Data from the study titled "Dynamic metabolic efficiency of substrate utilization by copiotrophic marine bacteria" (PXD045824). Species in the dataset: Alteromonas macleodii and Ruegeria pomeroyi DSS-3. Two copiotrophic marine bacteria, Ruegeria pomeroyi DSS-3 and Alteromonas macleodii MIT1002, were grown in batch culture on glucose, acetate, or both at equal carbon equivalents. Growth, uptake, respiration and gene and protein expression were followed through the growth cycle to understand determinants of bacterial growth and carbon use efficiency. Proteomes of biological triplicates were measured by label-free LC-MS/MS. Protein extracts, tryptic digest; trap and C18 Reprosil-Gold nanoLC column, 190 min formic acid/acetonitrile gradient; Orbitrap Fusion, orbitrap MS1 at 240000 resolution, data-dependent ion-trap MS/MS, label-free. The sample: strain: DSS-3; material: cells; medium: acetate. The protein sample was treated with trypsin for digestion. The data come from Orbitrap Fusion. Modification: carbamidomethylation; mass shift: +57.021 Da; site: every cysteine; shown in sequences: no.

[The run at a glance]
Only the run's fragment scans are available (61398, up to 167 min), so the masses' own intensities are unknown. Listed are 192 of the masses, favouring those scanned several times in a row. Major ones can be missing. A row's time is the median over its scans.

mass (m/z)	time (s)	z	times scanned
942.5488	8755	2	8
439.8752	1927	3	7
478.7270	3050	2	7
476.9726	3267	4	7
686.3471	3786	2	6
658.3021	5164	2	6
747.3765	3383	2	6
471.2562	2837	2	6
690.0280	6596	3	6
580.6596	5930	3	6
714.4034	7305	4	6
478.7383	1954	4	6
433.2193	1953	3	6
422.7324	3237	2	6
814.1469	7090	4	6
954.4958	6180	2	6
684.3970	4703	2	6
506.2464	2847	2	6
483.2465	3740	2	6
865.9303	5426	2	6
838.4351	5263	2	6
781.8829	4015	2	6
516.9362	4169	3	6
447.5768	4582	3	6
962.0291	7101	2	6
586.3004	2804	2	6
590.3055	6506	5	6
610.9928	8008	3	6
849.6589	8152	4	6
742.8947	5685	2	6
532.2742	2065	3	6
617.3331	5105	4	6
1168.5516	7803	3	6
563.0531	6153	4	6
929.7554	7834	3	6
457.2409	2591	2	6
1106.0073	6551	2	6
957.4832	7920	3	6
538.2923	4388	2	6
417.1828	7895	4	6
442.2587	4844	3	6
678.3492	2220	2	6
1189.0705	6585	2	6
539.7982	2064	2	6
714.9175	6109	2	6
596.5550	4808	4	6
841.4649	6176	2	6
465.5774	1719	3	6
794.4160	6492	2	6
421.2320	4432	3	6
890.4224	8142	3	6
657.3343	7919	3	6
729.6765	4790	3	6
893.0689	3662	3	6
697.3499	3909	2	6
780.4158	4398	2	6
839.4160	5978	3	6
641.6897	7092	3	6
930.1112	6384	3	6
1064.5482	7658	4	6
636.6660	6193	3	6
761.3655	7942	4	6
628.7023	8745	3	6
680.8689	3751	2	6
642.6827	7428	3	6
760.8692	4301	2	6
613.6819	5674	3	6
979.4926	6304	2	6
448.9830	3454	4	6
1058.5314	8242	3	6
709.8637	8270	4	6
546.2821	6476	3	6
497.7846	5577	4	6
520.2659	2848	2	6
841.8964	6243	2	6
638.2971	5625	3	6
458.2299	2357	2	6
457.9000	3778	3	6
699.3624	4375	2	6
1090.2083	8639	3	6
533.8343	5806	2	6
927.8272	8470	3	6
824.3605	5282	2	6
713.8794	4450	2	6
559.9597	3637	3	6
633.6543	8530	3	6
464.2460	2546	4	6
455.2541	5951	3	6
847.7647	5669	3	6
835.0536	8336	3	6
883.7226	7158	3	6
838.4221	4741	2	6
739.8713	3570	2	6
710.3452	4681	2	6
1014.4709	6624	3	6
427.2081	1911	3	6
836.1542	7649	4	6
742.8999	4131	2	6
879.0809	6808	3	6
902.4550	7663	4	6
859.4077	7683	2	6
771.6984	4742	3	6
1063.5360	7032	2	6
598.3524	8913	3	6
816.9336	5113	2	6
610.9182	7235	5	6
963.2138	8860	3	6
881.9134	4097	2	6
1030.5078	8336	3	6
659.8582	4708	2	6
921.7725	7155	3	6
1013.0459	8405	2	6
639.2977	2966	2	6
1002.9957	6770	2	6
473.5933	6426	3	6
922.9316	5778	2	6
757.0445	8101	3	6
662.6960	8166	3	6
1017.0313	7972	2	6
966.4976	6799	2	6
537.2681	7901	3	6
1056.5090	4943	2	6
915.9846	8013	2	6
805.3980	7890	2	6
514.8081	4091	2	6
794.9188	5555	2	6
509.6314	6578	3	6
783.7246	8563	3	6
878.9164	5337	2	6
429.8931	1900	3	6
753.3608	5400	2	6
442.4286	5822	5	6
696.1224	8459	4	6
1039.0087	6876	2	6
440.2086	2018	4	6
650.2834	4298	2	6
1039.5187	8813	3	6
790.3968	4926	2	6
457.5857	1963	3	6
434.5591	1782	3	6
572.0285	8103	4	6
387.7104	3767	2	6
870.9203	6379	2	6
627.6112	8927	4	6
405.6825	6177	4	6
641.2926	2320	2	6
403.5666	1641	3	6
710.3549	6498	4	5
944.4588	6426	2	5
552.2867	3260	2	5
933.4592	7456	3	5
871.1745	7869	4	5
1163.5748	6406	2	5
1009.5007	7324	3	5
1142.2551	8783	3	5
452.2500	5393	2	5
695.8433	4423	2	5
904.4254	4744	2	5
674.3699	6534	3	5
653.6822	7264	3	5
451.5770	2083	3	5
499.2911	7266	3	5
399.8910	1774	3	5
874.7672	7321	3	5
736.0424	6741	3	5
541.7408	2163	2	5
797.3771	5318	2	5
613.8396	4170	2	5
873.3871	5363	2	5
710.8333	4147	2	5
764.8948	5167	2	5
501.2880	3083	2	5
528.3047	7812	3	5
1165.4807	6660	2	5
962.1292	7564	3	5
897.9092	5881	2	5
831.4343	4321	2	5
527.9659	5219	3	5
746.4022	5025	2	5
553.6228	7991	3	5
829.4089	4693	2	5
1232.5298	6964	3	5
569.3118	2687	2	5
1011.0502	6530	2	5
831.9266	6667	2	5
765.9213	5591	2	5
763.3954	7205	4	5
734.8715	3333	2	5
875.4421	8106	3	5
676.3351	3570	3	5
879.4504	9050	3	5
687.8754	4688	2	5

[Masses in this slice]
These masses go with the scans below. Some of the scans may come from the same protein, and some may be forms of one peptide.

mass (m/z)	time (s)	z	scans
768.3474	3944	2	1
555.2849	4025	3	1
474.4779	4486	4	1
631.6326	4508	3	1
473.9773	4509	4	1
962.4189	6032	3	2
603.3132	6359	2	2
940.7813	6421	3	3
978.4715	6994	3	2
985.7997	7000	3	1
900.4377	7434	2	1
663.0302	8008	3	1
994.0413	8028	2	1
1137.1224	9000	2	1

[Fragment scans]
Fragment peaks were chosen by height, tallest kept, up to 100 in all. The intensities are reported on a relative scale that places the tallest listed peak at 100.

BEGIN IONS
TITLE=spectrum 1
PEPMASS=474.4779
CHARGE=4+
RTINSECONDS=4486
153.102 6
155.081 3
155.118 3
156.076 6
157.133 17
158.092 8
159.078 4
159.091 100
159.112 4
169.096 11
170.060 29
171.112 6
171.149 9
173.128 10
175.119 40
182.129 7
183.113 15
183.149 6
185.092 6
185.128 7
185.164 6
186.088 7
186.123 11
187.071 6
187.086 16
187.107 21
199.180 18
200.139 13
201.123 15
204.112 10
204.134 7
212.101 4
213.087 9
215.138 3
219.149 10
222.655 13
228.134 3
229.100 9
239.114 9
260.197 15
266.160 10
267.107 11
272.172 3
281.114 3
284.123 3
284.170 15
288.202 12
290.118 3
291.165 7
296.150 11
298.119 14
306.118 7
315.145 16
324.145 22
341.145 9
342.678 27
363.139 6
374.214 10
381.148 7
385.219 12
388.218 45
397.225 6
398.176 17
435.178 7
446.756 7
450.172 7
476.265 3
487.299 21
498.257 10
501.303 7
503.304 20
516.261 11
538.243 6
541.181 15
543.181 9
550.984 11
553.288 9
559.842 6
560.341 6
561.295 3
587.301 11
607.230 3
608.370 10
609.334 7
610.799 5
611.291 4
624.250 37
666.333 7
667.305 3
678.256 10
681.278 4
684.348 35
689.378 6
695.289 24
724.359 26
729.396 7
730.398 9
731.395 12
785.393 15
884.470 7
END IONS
Peak annotations: 284.170 = y2 +HK, 385.219 = y3 +T, 516.261 = y4 +M, 587.301 = y5 +A, 684.348 = y6 +P, 342.678 = y6^2, 785.393 = y7 +T, 884.470 = y8 +V, 324.145 = b2 +HW, 284.123 = b4^2 +EN, 624.250 = b5 +G, 695.289 = b6 +A, 266.160 = y2-H2O, 498.257 = y4-H2O, 666.333 = y6-H2O, 435.178 = b3-H2O, 607.230 = b5-NH3, 678.256 = b6-NH3, 296.150 = a2, 315.145 = internal GAW, 538.243 = internal PAMTH, 159.091 = immonium W
Matches:
- HWENGAWQVTPAMTHK at M+2, probability 0.99

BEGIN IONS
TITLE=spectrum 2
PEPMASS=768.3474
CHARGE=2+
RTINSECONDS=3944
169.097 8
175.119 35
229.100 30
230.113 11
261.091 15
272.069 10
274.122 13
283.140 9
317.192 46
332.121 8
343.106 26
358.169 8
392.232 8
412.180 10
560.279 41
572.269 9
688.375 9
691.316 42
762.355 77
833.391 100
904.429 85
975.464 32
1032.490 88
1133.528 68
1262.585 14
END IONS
Peak annotations: 175.119 = y1 +R, 317.192 = y3 +AA, 560.279 = y6 +GAD, 691.316 = y7 +M, 762.355 = y8 +A, 833.391 = y9 +A, 904.429 = y10 +A, 975.464 = y11 +A, 1032.490 = y12 +G, 1133.528 = y13 +T, 1262.585 = y14 +E, 274.122 = b3 +AAM, 230.113 = internal TGA, 261.091 = internal ME
Matches:
- AAMETGAAAAMGADAAR, probability 0.99

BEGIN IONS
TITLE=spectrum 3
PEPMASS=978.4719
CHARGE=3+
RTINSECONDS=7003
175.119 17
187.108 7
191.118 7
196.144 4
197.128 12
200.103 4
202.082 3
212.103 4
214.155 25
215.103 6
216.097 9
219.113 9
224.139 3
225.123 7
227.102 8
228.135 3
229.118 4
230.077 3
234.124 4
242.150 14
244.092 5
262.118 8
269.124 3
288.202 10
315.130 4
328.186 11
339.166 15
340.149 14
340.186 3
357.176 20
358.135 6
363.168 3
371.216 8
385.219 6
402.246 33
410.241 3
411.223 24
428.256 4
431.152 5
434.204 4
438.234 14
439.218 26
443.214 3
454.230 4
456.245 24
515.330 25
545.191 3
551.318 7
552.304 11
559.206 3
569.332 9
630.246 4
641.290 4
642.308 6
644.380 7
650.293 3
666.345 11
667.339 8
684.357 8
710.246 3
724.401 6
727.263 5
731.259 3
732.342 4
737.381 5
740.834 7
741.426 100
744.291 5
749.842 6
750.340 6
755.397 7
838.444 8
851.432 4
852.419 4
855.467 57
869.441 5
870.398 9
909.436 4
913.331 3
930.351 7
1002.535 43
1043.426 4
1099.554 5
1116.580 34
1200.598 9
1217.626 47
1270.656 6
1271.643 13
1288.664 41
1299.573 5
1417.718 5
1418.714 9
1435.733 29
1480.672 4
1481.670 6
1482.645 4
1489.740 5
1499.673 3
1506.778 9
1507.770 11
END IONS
Peak annotations: 175.119 = y1 +R, 288.202 = y2 +L, 402.246 = y3 +N, 515.330 = y4 +I, 741.426 = y6 +PE, 371.216 = y6^2, 855.467 = y7 +N, 1002.535 = y8 +F, 1116.580 = y9 +N, 1217.626 = y10 +T, 1288.664 = y11 +A, 1435.733 = y12 +F, 1506.778 = y13 +A, 242.150 = b2 +QI, 357.176 = b3 +D, 456.245 = b4 +V, 569.332 = b5 +L, 684.357 = b6 +D, 755.397 = b7 +A, 869.441 = b8 +N, 1299.573 = b13, 385.219 = y3-NH3, 724.401 = y6-NH3, 838.444 = y7-NH3, 1099.554 = y9-NH3, 1200.598 = y10-NH3, 1270.656 = y11-H2O, 1271.643 = y11-NH3, 1417.718 = y12-H2O, 1418.714 = y12-NH3, 1489.740 = y13-NH3, 224.139 = b2-H2O, 225.123 = b2-NH3, 339.166 = b3-H2O, 340.149 = b3-NH3, 438.234 = b4-H2O, 439.218 = b4-NH3, 551.318 = b5-H2O, 552.304 = b5-NH3, 666.345 = b6-H2O, 737.381 = b7-H2O, 851.432 = b8-H2O, 909.436 = b9-NH3, 1480.672 = b15-H2O, 214.155 = a2, 187.108 = internal DV-CO, 191.118 = internal AF-CO, 200.103 = internal QA, 202.082 = internal SN, 212.103 = internal NP, 215.103 = internal DV, 216.097 = internal TN, 219.113 = internal AF, 227.102 = internal PE, 228.135 = internal IN, 229.118 = internal ID, 230.077 = internal ND, 234.124 = internal NF-CO, 244.092 = internal DQ, 262.118 = internal NF, 315.130 = internal DQA, 328.186 = internal IDV, 340.186 = internal PEI, 358.135 = internal NDQ, 363.168 = internal TNF, 434.204 = internal FATN, 443.214 = internal DVLD, 454.230 = internal NPEI, 1481.670 = b15-H2O M+1, 1507.770 = y13 M+1
Matches:
- QIDVLDANGGSNDQAFATNFNPEINLR, probability 0.99

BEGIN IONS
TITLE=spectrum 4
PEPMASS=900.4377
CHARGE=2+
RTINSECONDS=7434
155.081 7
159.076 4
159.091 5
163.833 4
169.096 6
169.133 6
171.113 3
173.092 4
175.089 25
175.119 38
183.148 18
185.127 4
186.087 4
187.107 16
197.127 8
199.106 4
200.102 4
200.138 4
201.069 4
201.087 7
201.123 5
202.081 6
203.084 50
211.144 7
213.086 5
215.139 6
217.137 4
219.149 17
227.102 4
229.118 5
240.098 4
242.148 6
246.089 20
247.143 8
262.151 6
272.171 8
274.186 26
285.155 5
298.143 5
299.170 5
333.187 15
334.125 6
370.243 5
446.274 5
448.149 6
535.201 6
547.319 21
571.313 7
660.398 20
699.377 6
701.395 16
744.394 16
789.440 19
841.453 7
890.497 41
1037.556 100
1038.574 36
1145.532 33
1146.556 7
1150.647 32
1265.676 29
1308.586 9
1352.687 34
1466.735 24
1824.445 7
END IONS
Peak annotations: 175.119 = y1 +R, 262.151 = y2 +S, 333.187 = y3 +A, 446.274 = y4 +L, 547.319 = y5 +T, 660.398 = y6 +I, 789.440 = y7 +E, 890.497 = y8 +T, 1037.556 = y9 +F, 1150.647 = y10 +I, 1265.676 = y11 +D, 1352.687 = y12 +S, 1466.735 = y13 +N, 203.084 = b2 +MA, 334.125 = b3 +M, 535.201 = b5 +NS, 175.089 = a2, 159.076 = internal AS, 185.127 = internal LA, 197.127 = internal IT-H2O, 201.123 = internal DI-CO, 202.081 = internal NS, 215.139 = internal IT, 229.118 = internal DI, 246.089 = internal MN, 448.149 = internal MNSD
Matches:
- MAMNSDIFTEITLASR, probability 0.99

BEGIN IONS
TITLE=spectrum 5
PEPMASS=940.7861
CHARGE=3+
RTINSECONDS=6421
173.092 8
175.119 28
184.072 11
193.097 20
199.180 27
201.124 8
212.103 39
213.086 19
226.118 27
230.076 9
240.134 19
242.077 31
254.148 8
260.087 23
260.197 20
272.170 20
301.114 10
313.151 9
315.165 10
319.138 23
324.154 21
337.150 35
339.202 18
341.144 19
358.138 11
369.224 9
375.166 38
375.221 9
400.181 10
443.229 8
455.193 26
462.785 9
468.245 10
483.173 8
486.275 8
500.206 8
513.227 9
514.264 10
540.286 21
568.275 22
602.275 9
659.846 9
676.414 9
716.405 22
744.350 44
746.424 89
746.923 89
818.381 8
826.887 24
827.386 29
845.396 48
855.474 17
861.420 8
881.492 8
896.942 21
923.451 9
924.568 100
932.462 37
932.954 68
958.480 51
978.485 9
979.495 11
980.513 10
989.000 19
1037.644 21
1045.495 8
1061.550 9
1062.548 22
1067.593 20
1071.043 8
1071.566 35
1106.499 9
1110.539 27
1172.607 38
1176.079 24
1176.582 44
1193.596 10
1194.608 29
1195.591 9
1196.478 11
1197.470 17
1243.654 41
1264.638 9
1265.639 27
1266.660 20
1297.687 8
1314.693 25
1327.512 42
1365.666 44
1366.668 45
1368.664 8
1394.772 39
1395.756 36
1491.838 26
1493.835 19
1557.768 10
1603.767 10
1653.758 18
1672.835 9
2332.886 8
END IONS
Peak annotations: 175.119 = y1 +R, 924.568 = y8, 462.785 = y8^2, 1037.644 = y9 +L, 1394.772 = y12 +PEM, 1491.838 = y13 +P, 746.424 = y13^2, 1196.478 = b11, 1327.512 = b12 +M, 173.092 = a2, 746.923 = y13^2 M+1
Matches:
- EADQQAAHCNAMPPEMLPQLVAIQR at M+2, probability 0.80

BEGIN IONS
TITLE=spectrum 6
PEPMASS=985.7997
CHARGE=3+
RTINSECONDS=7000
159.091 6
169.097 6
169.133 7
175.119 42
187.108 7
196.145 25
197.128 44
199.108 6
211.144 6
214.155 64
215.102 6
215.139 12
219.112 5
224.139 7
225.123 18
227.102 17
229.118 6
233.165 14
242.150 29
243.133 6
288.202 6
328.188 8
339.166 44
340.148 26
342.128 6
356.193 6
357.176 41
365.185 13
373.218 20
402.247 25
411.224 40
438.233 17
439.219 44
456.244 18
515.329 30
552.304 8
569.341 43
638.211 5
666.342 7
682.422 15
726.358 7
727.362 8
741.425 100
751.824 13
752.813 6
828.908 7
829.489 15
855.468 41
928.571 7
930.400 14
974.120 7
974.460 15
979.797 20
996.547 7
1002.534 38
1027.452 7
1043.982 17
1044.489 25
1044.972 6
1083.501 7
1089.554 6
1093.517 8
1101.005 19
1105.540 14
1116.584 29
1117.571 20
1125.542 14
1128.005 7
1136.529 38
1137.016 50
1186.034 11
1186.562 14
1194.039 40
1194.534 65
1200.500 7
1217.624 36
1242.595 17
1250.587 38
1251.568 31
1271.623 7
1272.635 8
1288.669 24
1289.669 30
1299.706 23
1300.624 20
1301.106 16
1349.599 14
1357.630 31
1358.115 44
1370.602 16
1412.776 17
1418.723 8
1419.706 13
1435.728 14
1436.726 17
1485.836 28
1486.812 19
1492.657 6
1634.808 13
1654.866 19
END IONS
Compared with scan 3, this peptide measures about 21.98 Da heavier. The peaks in common include scan 3's y4, y6, y7, y8, y9, y10, y11 and y12.
Peak annotations: 175.119 = y1 +R, 288.202 = y2 +L, 402.247 = y3 +N, 515.329 = y4 +I, 741.425 = y6 +PE, 855.468 = y7 +N, 1002.534 = y8 +F, 1116.584 = y9 +N, 1217.624 = y10 +T, 1288.669 = y11 +A, 1435.728 = y12 +F, 1634.808 = y14 +QA, 1043.982 = y19^2, 1101.005 = y20^2 +N, 1136.529 = y21^2 +A, 1194.039 = y22^2 +D, 1250.587 = y23^2 +L, 1357.630 = y25^2 +DV, 242.150 = b2 +QI, 357.176 = b3 +D, 456.244 = b4 +V, 1271.623 = y11-NH3, 1418.723 = y12-NH3, 1128.005 = y21-NH3^2, 224.139 = b2-H2O, 225.123 = b2-NH3, 339.166 = b3-H2O, 340.148 = b3-NH3, 438.233 = b4-H2O, 439.219 = b4-NH3, 552.304 = b5-NH3, 666.342 = b6-H2O, 214.155 = a2, 979.797 = precursor-H2O^3, 187.108 = internal DV-CO, 199.108 = internal PE-CO, 215.102 = internal DV, 215.139 = internal EI-CO, 219.112 = internal AF, 227.102 = internal PE, 229.118 = internal ID, 243.133 = internal EI, 328.188 = internal IDV, 1044.489 = y19^2 M+1, 1194.534 = y22^2 M+1, 1272.635 = y11-NH3 M+1, 1289.669 = y11 M+1, 1436.726 = y12 M+1
Matches:
- QIDVLDANGGSNDQAFATNFNPEINLR plus a sodium ion in place of a proton (+21.982 Da), site not determined, probability 0.90

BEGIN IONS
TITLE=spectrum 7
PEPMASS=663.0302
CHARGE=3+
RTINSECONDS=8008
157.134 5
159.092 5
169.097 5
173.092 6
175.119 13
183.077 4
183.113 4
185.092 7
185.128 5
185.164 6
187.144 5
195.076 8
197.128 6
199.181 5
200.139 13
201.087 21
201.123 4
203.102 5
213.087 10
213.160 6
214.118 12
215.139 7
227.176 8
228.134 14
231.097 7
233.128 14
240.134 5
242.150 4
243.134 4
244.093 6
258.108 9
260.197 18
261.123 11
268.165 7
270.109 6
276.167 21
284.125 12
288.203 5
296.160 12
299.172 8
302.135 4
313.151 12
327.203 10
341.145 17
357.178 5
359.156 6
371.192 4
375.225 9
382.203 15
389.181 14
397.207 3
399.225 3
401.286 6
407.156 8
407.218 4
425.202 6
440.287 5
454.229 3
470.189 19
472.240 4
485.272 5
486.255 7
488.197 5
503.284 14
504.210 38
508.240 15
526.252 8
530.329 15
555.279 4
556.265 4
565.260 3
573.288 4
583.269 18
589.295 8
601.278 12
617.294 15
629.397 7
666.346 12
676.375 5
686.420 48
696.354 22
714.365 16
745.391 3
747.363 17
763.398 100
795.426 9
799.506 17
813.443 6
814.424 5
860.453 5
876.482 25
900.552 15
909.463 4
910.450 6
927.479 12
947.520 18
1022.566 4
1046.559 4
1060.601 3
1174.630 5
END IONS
Peak annotations: 260.197 = y2 +LK, 375.225 = y3 +D, 503.284 = y4 +Q, 666.346 = y5 +Y, 763.398 = y6 +P, 382.203 = y6^2, 876.482 = y7 +L, 947.520 = y8 +A, 1060.601 = y9 +L, 231.097 = b2 +ET, 359.156 = b4 +GA, 488.197 = b5 +E, 601.278 = b6 +I, 714.365 = b7 +L, 813.443 = b8 +V, 927.479 = b9 +N, 485.272 = y4-H2O, 486.255 = y4-NH3, 745.391 = y6-H2O, 213.087 = b2-H2O, 270.109 = b3-H2O, 341.145 = b4-H2O, 470.189 = b5-H2O, 583.269 = b6-H2O, 696.354 = b7-H2O, 795.426 = b8-H2O, 909.463 = b9-H2O, 910.450 = b9-NH3, 203.102 = a2, 573.288 = a6, 157.134 = internal LA-CO, 173.092 = internal AE-CO, 183.077 = internal AE-H2O, 185.128 = internal LA, 185.164 = internal LV-CO, 199.181 = internal IL-CO, 200.139 = internal NL-CO, 201.087 = internal AE, 213.160 = internal LV, 214.118 = internal VN, 215.139 = internal EI-CO, 227.176 = internal IL, 228.134 = internal NL, 233.128 = internal PY-CO, 243.134 = internal EI, 244.093 = internal QD, 258.108 = internal GAE, 261.123 = internal PY, 299.172 = internal NLA, 327.203 = internal LVN, 357.178 = internal QDL, 371.192 = internal GAEI, 389.181 = internal PYQ, 407.156 = internal YQD, 440.287 = internal ILVN, 504.210 = internal PYQD, 617.294 = internal PYQDL
Matches:
- ETGAEILVNLALPYQDLK, probability 0.99

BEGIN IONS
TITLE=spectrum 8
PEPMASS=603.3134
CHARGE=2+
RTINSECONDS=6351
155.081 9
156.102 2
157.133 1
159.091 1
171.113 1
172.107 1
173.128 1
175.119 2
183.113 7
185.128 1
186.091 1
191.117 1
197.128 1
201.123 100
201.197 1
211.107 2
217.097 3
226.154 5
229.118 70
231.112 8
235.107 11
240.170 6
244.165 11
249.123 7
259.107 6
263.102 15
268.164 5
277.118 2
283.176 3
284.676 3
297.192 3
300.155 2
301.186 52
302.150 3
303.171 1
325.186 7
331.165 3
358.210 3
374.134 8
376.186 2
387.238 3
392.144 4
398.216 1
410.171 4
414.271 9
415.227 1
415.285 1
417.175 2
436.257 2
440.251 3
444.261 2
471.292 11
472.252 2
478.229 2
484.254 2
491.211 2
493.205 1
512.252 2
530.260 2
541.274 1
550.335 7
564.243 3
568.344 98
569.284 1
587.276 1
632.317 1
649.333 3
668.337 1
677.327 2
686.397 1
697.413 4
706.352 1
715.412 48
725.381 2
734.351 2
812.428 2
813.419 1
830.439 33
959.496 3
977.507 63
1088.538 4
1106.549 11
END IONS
Peak annotations: 244.165 = y2 +PK, 301.186 = y3 +G, 414.271 = y4 +I, 471.292 = y5 +G, 568.344 = y6 +P, 284.676 = y6^2, 715.412 = y7 +F, 358.210 = y7^2, 830.439 = y8 +D, 977.507 = y9 +F, 1106.549 = y10 +E, 229.118 = b2 +VE, 376.186 = b3 +F, 491.211 = b4 +D, 226.154 = y2-H2O, 283.176 = y3-H2O, 812.428 = y8-H2O, 813.419 = y8-NH3, 959.496 = y9-H2O, 1088.538 = y10-H2O, 211.107 = b2-H2O, 201.123 = a2, 155.081 = internal PG, 171.113 = internal GI, 235.107 = internal FD-CO, 249.123 = internal EF-CO, 259.107 = internal EF-H2O, 263.102 = internal FD, 268.164 = internal PGI, 277.118 = internal EF, 302.150 = internal FPG, 325.186 = internal PGIG, 374.134 = internal EFD-H2O, 392.144 = internal EFD, 410.171 = internal FDF, 417.175 = internal DFPG
Matches:
- VEFDFPGIGPK, probability 0.99

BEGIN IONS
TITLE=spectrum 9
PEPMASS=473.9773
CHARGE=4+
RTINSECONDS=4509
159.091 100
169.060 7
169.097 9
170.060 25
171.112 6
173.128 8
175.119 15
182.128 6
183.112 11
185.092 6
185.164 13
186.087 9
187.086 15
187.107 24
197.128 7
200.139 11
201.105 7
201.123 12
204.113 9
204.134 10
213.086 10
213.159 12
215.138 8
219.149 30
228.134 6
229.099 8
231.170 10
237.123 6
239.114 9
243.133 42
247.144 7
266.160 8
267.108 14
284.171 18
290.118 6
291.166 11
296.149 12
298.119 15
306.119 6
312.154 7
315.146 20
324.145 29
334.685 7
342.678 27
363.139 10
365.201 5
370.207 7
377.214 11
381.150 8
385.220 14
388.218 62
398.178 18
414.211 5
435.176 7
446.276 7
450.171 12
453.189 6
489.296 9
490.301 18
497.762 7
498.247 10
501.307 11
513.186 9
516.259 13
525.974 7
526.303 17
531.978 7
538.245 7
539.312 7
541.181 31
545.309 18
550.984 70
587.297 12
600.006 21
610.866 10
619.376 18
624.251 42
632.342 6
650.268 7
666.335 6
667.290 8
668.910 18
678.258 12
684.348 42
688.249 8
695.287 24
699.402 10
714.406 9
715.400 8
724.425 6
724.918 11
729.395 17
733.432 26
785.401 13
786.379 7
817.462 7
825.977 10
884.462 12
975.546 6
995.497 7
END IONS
Peak annotations: 284.171 = y2 +HK, 385.220 = y3 +T, 516.259 = y4 +M, 587.297 = y5 +A, 684.348 = y6 +P, 342.678 = y6^2, 785.401 = y7 +T, 884.462 = y8 +V, 324.145 = b2 +HW, 453.189 = b3 +E, 624.251 = b5 +NG, 695.287 = b6 +A, 266.160 = y2-H2O, 498.247 = y4-H2O, 666.335 = y6-H2O, 995.497 = y9-NH3, 497.762 = y9-H2O^2, 435.176 = b3-H2O, 678.258 = b6-NH3, 296.149 = a2, 667.290 = a6, 315.146 = internal GAW, 414.211 = internal WQV, 538.245 = internal PAMTH, 159.091 = immonium W
Matches:
- HWENGAWQVTPAMTHK, probability 0.99
Probably mixed in: HENCFPMIPSGK (3+, m/z 472.88): 204.134 = y2, 267.108 = b2, 291.166 = y3, 381.150 = b3, 388.218 = y4, 541.181 = b4, 632.342 = y6, 688.249 = b5, 729.395 = y7

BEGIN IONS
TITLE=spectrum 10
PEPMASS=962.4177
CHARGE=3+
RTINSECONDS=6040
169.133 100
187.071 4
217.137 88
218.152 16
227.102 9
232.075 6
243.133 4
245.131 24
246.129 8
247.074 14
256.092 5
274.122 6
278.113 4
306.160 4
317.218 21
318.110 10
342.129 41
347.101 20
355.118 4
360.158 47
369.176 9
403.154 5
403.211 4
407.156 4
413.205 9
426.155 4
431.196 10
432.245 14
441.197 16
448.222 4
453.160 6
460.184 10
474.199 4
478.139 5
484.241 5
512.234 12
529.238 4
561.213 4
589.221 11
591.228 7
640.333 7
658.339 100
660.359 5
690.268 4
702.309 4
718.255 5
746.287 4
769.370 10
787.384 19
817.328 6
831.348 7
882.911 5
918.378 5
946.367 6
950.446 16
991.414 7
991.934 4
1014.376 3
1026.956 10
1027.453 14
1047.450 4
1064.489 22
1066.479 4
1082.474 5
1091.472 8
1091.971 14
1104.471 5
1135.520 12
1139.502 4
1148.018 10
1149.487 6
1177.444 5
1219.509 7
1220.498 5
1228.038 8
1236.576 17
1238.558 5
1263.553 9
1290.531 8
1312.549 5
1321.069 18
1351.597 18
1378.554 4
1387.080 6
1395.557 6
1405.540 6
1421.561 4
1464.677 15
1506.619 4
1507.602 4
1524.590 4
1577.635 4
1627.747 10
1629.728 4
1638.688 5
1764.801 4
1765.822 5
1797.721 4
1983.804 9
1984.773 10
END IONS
Peak annotations: 218.152 = y2 +AK, 317.218 = y3 +V, 432.245 = y4 +D, 658.339 = y6 +PE, 787.384 = y7 +E, 950.446 = y8 +Y, 1064.489 = y9 +N, 1135.520 = y10 +A, 1236.576 = y11 +T, 1351.597 = y12 +D, 1464.677 = y13 +L, 1627.747 = y14 +Y, 1764.801 = y15 +H, 882.911 = y15^2, 1026.956 = y18^2 +AGC, 1091.472 = y19^2 +E, 1148.018 = y20^2 +L, 1228.038 = y21^2 +C, 1263.553 = y22^2 +A, 1321.069 = y23^2 +D, 245.131 = b2 +LM, 360.158 = b3 +D, 431.196 = b4 +A, 591.228 = b5 +C, 1421.561 = b12, 640.333 = y6-H2O, 769.370 = y7-H2O, 1047.450 = y9-NH3, 1082.474 = y19-H2O^2, 1139.502 = y20-NH3^2, 1219.509 = y21-NH3^2, 1312.549 = y23-NH3^2, 217.137 = a2, 187.071 = internal DA, 227.102 = internal EP, 232.075 = internal AC, 243.133 = internal LE, 246.129 = internal CL-CO, 247.074 = internal MD, 274.122 = internal CL, 278.113 = internal NY, 318.110 = internal MDA, 342.129 = internal PED, 347.101 = internal DAC, 355.118 = internal GCH, 407.156 = internal NYE, 426.155 = internal AGCH, 441.197 = internal PEDV, 460.184 = internal DACL, 474.199 = internal ACLE, 478.139 = internal MDAC, 512.234 = internal PEDVA, 529.238 = internal HYLD, 1027.453 = y18^2 M+1, 1091.971 = y19^2 M+1
Matches:
- LMDACLEAGCHYLDTANYEPEDVAK, probability 0.99

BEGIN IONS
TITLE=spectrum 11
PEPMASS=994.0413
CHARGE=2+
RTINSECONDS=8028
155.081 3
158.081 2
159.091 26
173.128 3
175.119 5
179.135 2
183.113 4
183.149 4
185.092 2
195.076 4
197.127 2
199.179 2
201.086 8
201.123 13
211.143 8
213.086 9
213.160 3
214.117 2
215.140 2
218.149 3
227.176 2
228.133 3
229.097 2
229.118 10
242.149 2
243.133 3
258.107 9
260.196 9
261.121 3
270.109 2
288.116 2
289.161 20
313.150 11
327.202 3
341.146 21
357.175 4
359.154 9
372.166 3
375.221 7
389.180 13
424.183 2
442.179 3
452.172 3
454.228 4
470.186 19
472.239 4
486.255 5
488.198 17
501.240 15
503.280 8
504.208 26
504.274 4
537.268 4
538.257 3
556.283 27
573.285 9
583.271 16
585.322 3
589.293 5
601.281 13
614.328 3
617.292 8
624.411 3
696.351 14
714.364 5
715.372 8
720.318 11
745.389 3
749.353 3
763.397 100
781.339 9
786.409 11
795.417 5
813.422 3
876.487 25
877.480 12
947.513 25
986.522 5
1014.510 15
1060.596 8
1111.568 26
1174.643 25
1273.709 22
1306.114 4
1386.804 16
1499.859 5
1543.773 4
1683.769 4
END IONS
Same neutral mass as scan 7, in a different charge state and at about the same time. Recurring here: that scan's b7, y2, y3, y4, y6, y7, y8 and y9.
Peak annotations: 260.196 = y2 +LK, 375.221 = y3 +D, 503.280 = y4 +Q, 763.397 = y6 +PY, 876.487 = y7 +L, 947.513 = y8 +A, 1060.596 = y9 +L, 1174.643 = y10 +N, 1273.709 = y11 +V, 1386.804 = y12 +L, 1499.859 = y13 +I, 288.116 = b3 +ETG, 359.154 = b4 +A, 488.198 = b5 +E, 601.281 = b6 +I, 714.364 = b7 +L, 813.422 = b8 +V, 486.255 = y4-NH3, 745.389 = y6-H2O, 213.086 = b2-H2O, 270.109 = b3-H2O, 341.146 = b4-H2O, 470.186 = b5-H2O, 583.271 = b6-H2O, 696.351 = b7-H2O, 795.417 = b8-H2O, 573.285 = a6, 183.149 = internal LP-CO, 199.179 = internal IL-CO, 201.086 = internal AE, 201.123 = internal DL-CO, 211.143 = internal LP, 213.160 = internal LV, 214.117 = internal VN, 215.140 = internal EI-CO, 227.176 = internal IL, 228.133 = internal NL, 229.118 = internal DL, 243.133 = internal EI, 258.107 = internal GAE, 261.121 = internal PY, 327.202 = internal LVN, 357.175 = internal QDL, 389.180 = internal PYQ, 504.208 = internal PYQD, 617.292 = internal PYQDL
Matches:
- ETGAEILVNLALPYQDLK, probability 0.99

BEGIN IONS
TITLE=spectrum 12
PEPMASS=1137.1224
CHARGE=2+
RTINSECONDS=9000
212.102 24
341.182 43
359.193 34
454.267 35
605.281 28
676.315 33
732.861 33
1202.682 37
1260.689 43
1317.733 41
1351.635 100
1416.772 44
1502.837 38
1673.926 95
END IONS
Peak annotations: 1202.682 = y12, 1317.733 = y13 +D, 1673.926 = y17, 359.193 = b4, 341.182 = b4-H2O, 454.267 = b5-H2O
Matches:
- TGVTIQTAALDAMDVAATVALIK, probability 0.60

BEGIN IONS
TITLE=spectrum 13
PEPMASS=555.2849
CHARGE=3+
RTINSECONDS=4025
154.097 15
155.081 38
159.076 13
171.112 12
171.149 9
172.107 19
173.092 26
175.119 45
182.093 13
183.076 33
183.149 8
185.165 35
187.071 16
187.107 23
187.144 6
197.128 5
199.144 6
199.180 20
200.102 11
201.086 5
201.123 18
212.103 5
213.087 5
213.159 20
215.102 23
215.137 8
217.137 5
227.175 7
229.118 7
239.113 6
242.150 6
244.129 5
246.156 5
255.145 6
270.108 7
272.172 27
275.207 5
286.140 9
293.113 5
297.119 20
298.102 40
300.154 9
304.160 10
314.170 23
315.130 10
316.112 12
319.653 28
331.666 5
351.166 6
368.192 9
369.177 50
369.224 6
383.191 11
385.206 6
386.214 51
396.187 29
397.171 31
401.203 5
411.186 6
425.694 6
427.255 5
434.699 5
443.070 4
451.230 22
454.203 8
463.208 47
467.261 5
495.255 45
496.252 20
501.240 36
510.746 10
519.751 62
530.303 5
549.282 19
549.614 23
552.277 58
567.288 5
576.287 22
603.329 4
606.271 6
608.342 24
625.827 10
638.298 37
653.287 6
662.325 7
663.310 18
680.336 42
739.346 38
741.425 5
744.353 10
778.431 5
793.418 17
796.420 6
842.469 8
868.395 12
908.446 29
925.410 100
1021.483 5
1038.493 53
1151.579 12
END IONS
Peak annotations: 175.119 = y1 +R, 272.172 = y2 +P, 386.214 = y3 +N, 501.240 = y4 +D, 638.298 = y5 +H, 319.653 = y5^2, 739.346 = y6 +T, 868.395 = y7 +E, 434.699 = y7^2, 925.410 = y8 +G, 463.208 = y8^2, 1038.493 = y9 +L, 519.751 = y9^2, 1151.579 = y10 +I, 576.287 = y10^2, 625.827 = y11^2 +V, 200.102 = b2 +QA, 315.130 = b3 +D, 255.145 = y2-NH3, 425.694 = y7-H2O^2, 454.203 = y8-H2O^2, 510.746 = y9-H2O^2, 567.288 = y10-H2O^2, 182.093 = b2-H2O, 183.076 = b2-NH3, 297.119 = b3-H2O, 298.102 = b3-NH3, 396.187 = b4-H2O, 397.171 = b4-NH3, 495.255 = b5-H2O, 608.342 = b6-H2O, 172.107 = a2, 549.282 = precursor-H2O^3, 159.076 = internal AD-CO, 171.112 = internal LG, 171.149 = internal VV-CO, 185.165 = internal VI-CO, 187.071 = internal AD, 187.107 = internal DV-CO, 199.144 = internal VV, 199.180 = internal IL-CO, 212.103 = internal NP, 213.159 = internal VI, 215.102 = internal DV, 227.175 = internal IL, 239.113 = internal TH, 286.140 = internal ADV, 300.154 = internal LGE, 314.170 = internal DVV, 385.206 = internal ADVV, 401.203 = internal LGET, 427.255 = internal DVVI, 549.614 = precursor-H2O^3 M+1
Matches:
- QADVVILGETHDNPR, probability 0.99
Probably mixed in: EADLQTFER (2+, m/z 554.77): 201.086 = b2, 304.160 = y2, 316.112 = b3, 451.230 = y3, 552.277 = y4, 680.336 = y5, 793.418 = y6, 908.446 = y7

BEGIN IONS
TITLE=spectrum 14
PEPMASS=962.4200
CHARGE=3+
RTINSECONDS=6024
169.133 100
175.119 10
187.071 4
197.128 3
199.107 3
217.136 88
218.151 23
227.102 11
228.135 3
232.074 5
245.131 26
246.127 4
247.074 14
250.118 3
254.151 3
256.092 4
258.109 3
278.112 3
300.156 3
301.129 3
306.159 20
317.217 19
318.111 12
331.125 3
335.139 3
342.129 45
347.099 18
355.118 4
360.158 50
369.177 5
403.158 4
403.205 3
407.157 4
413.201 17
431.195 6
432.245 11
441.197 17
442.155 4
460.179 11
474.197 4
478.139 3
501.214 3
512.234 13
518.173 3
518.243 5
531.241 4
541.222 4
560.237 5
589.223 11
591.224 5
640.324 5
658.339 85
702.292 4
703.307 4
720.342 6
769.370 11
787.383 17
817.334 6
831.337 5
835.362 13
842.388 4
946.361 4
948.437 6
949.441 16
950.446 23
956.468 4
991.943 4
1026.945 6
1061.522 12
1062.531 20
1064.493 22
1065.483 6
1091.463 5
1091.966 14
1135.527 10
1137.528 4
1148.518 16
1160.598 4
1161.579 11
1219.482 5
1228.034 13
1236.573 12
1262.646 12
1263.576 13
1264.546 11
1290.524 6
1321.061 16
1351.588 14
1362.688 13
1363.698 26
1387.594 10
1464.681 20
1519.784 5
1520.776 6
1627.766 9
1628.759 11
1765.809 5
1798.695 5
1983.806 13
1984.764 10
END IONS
The same precursor as scan 10 and at about the same time. Recurring here: scan 10's y10, y11, y12, y13, y18^2, y19^2, y21^2 and y23^2.
Peak annotations: 218.151 = y2 +AK, 317.217 = y3 +V, 432.245 = y4 +D, 658.339 = y6 +PE, 787.383 = y7 +E, 950.446 = y8 +Y, 1064.493 = y9 +N, 1135.527 = y10 +A, 1236.573 = y11 +T, 1351.588 = y12 +D, 1464.681 = y13 +L, 1026.945 = y18^2, 1091.463 = y19^2 +E, 1228.034 = y21^2 +CL, 1321.061 = y23^2 +DA, 245.131 = b2 +LM, 360.158 = b3 +D, 431.195 = b4 +A, 591.224 = b5 +C, 640.324 = y6-H2O, 769.370 = y7-H2O, 217.136 = a2, 187.071 = internal DA, 199.107 = internal EP-CO, 227.102 = internal EP, 232.074 = internal AC, 247.074 = internal MD, 250.118 = internal NY-CO, 258.109 = internal EAG, 278.112 = internal NY, 301.129 = internal HY, 318.111 = internal MDA, 342.129 = internal PED, 347.099 = internal DAC, 355.118 = internal GCH, 407.157 = internal NYE, 441.197 = internal PEDV, 478.139 = internal MDAC, 512.234 = internal PEDVA
Matches:
- LMDACLEAGCHYLDTANYEPEDVAK, probability 0.99
Probably mixed in: ESDAGVTTVLIDTTPDMR (2+, m/z 960.96): 175.119 = y1, 306.159 = y2, 835.362 = y7, 1061.522 = y9, 1160.598 = y10, 1362.688 = y12

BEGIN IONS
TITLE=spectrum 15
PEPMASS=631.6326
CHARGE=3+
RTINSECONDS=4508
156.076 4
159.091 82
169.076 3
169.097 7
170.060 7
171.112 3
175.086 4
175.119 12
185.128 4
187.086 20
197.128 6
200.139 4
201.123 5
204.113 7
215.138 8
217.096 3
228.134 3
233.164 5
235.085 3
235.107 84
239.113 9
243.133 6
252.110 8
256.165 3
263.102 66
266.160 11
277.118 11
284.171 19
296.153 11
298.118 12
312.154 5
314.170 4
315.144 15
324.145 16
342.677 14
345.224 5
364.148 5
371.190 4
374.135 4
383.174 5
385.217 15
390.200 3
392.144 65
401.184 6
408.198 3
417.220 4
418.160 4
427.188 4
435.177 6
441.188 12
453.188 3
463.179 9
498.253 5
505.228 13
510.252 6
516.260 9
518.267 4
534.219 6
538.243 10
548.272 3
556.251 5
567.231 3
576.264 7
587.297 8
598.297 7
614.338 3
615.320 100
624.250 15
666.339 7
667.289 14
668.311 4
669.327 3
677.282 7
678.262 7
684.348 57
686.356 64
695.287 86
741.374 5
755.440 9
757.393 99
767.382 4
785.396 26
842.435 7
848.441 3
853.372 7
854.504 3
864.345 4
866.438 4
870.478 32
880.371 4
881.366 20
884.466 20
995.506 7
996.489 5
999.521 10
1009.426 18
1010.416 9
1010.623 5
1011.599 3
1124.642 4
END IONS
The same neutral mass as scan 9, in a different charge state and at about the same time. The peaks in common include that scan's y2, y3, y4, y5, y6, y6^2, y7 and y8.
Peak annotations: 284.171 = y2 +HK, 385.217 = y3 +T, 516.260 = y4 +M, 587.297 = y5 +A, 684.348 = y6 +P, 342.677 = y6^2, 785.396 = y7 +T, 884.466 = y8 +V, 324.145 = b2 +HW, 453.188 = b3 +E, 567.231 = b4 +N, 624.250 = b5 +G, 695.287 = b6 +A, 881.366 = b7 +W, 441.188 = b7^2, 1009.426 = b8 +Q, 266.160 = y2-H2O, 498.253 = y4-H2O, 666.339 = y6-H2O, 767.382 = y7-H2O, 435.177 = b3-H2O, 677.282 = b6-H2O, 678.262 = b6-NH3, 864.345 = b7-NH3, 296.153 = a2, 667.289 = a6, 853.372 = a7, 315.144 = internal GAW, 401.184 = internal TPAM, 538.243 = internal PAMTH, 159.091 = immonium W
Matches:
- HWENGAWQVTPAMTHK, probability 0.99

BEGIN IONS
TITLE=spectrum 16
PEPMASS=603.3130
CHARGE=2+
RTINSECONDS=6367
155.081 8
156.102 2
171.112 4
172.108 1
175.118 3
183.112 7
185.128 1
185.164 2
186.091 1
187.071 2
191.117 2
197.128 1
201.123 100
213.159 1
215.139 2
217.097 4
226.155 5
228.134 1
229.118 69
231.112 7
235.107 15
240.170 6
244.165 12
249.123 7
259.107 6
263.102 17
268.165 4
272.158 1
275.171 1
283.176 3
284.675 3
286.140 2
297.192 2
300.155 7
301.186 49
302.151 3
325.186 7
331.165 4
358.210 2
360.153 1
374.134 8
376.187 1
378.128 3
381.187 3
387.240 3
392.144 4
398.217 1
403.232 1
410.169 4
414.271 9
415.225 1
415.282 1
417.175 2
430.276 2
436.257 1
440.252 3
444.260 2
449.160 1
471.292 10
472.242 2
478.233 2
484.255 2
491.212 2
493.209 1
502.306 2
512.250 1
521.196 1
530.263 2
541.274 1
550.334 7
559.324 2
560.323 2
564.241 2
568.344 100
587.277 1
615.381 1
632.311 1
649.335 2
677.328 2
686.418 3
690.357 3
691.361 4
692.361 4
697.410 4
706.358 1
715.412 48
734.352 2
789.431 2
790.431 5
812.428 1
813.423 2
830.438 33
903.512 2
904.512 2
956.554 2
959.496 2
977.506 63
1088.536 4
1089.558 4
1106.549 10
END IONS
The same precursor as scan 8 and at about the same time. Shared peaks include that scan's y5, y6, y6^2, y7, y7^2, y8, y9 and y10.
Peak annotations: 244.165 = y2 +PK, 301.186 = y3 +G, 414.271 = y4 +I, 471.292 = y5 +G, 568.344 = y6 +P, 284.675 = y6^2, 715.412 = y7 +F, 358.210 = y7^2, 830.438 = y8 +D, 977.506 = y9 +F, 1106.549 = y10 +E, 229.118 = b2 +VE, 376.187 = b3 +F, 491.212 = b4 +D, 226.155 = y2-H2O, 283.176 = y3-H2O, 812.428 = y8-H2O, 959.496 = y9-H2O, 1088.536 = y10-H2O, 201.123 = a2, 155.081 = internal PG, 171.112 = internal GI, 228.134 = internal GIG, 235.107 = internal FD-CO, 263.102 = internal FD, 268.165 = internal PGI, 302.151 = internal FPG, 325.186 = internal PGIG, 360.153 = internal DFP, 374.134 = internal EFD-H2O, 392.144 = internal EFD, 410.169 = internal FDF, 417.175 = internal DFPG
Matches:
- VEFDFPGIGPK, probability 0.99

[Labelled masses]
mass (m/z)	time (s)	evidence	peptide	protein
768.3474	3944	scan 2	AAMETGAAAAMGADAAR	Haem-binding uptake Tiki superfamily ChaN domain-containing protein (Q5LWD5)
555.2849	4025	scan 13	QADVVILGETHDNPR	Haem-binding uptake Tiki superfamily ChaN domain-containing protein (Q5LWD5)
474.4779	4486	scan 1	HWENGAWQVTPAMTHK at M+2	Saccharopine dehydrogenase (Q5LVU4)
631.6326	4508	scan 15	HWENGAWQVTPAMTHK	Saccharopine dehydrogenase (Q5LVU4)
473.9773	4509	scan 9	HWENGAWQVTPAMTHK	Saccharopine dehydrogenase (Q5LVU4)
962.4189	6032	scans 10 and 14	LMDACLEAGCHYLDTANYEPEDVAK	Saccharopine dehydrogenase (Q5LVU4)
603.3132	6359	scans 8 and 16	VEFDFPGIGPK	Saccharopine dehydrogenase (Q5LVU4)
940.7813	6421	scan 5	EADQQAAHCNAMPPEMLPQLVAIQR at M+2 (uncertain)	Haem-binding uptake Tiki superfamily ChaN domain-containing protein (Q5LWD5), if the peptide is right
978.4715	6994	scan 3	QIDVLDANGGSNDQAFATNFNPEINLR	Saccharopine dehydrogenase (Q5LVU4)
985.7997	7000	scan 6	QIDVLDANGGSNDQAFATNFNPEINLR + a sodium ion in place of a proton (+21.982 Da) (site open)	Saccharopine dehydrogenase (Q5LVU4)
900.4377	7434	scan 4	MAMNSDIFTEITLASR	Saccharopine dehydrogenase (Q5LVU4)
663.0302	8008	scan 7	ETGAEILVNLALPYQDLK	Saccharopine dehydrogenase (Q5LVU4)
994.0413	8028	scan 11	ETGAEILVNLALPYQDLK	Saccharopine dehydrogenase (Q5LVU4)
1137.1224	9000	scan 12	TGVTIQTAALDAMDVAATVALIK (uncertain)	Saccharopine dehydrogenase (Q5LVU4), if the peptide is right

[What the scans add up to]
- Scans 1, 3, 4, 6, 7, 8, 9, 10, 11, 14, 15 and 16: 6 peptides of Saccharopine dehydrogenase (SPO0601, Q5LVU4). These scans cover residues 20-35, 74-116, 164-190 and 198-224 of its 403 residues. Scan 12 may belong here too.
- Scans 2 and 13: 2 peptides of Haem-binding uptake Tiki superfamily ChaN domain-containing protein (SPO0407, Q5LWD5). These scans cover residues 38-52 and 133-149 of its 274 residues. Scan 5 may belong here too.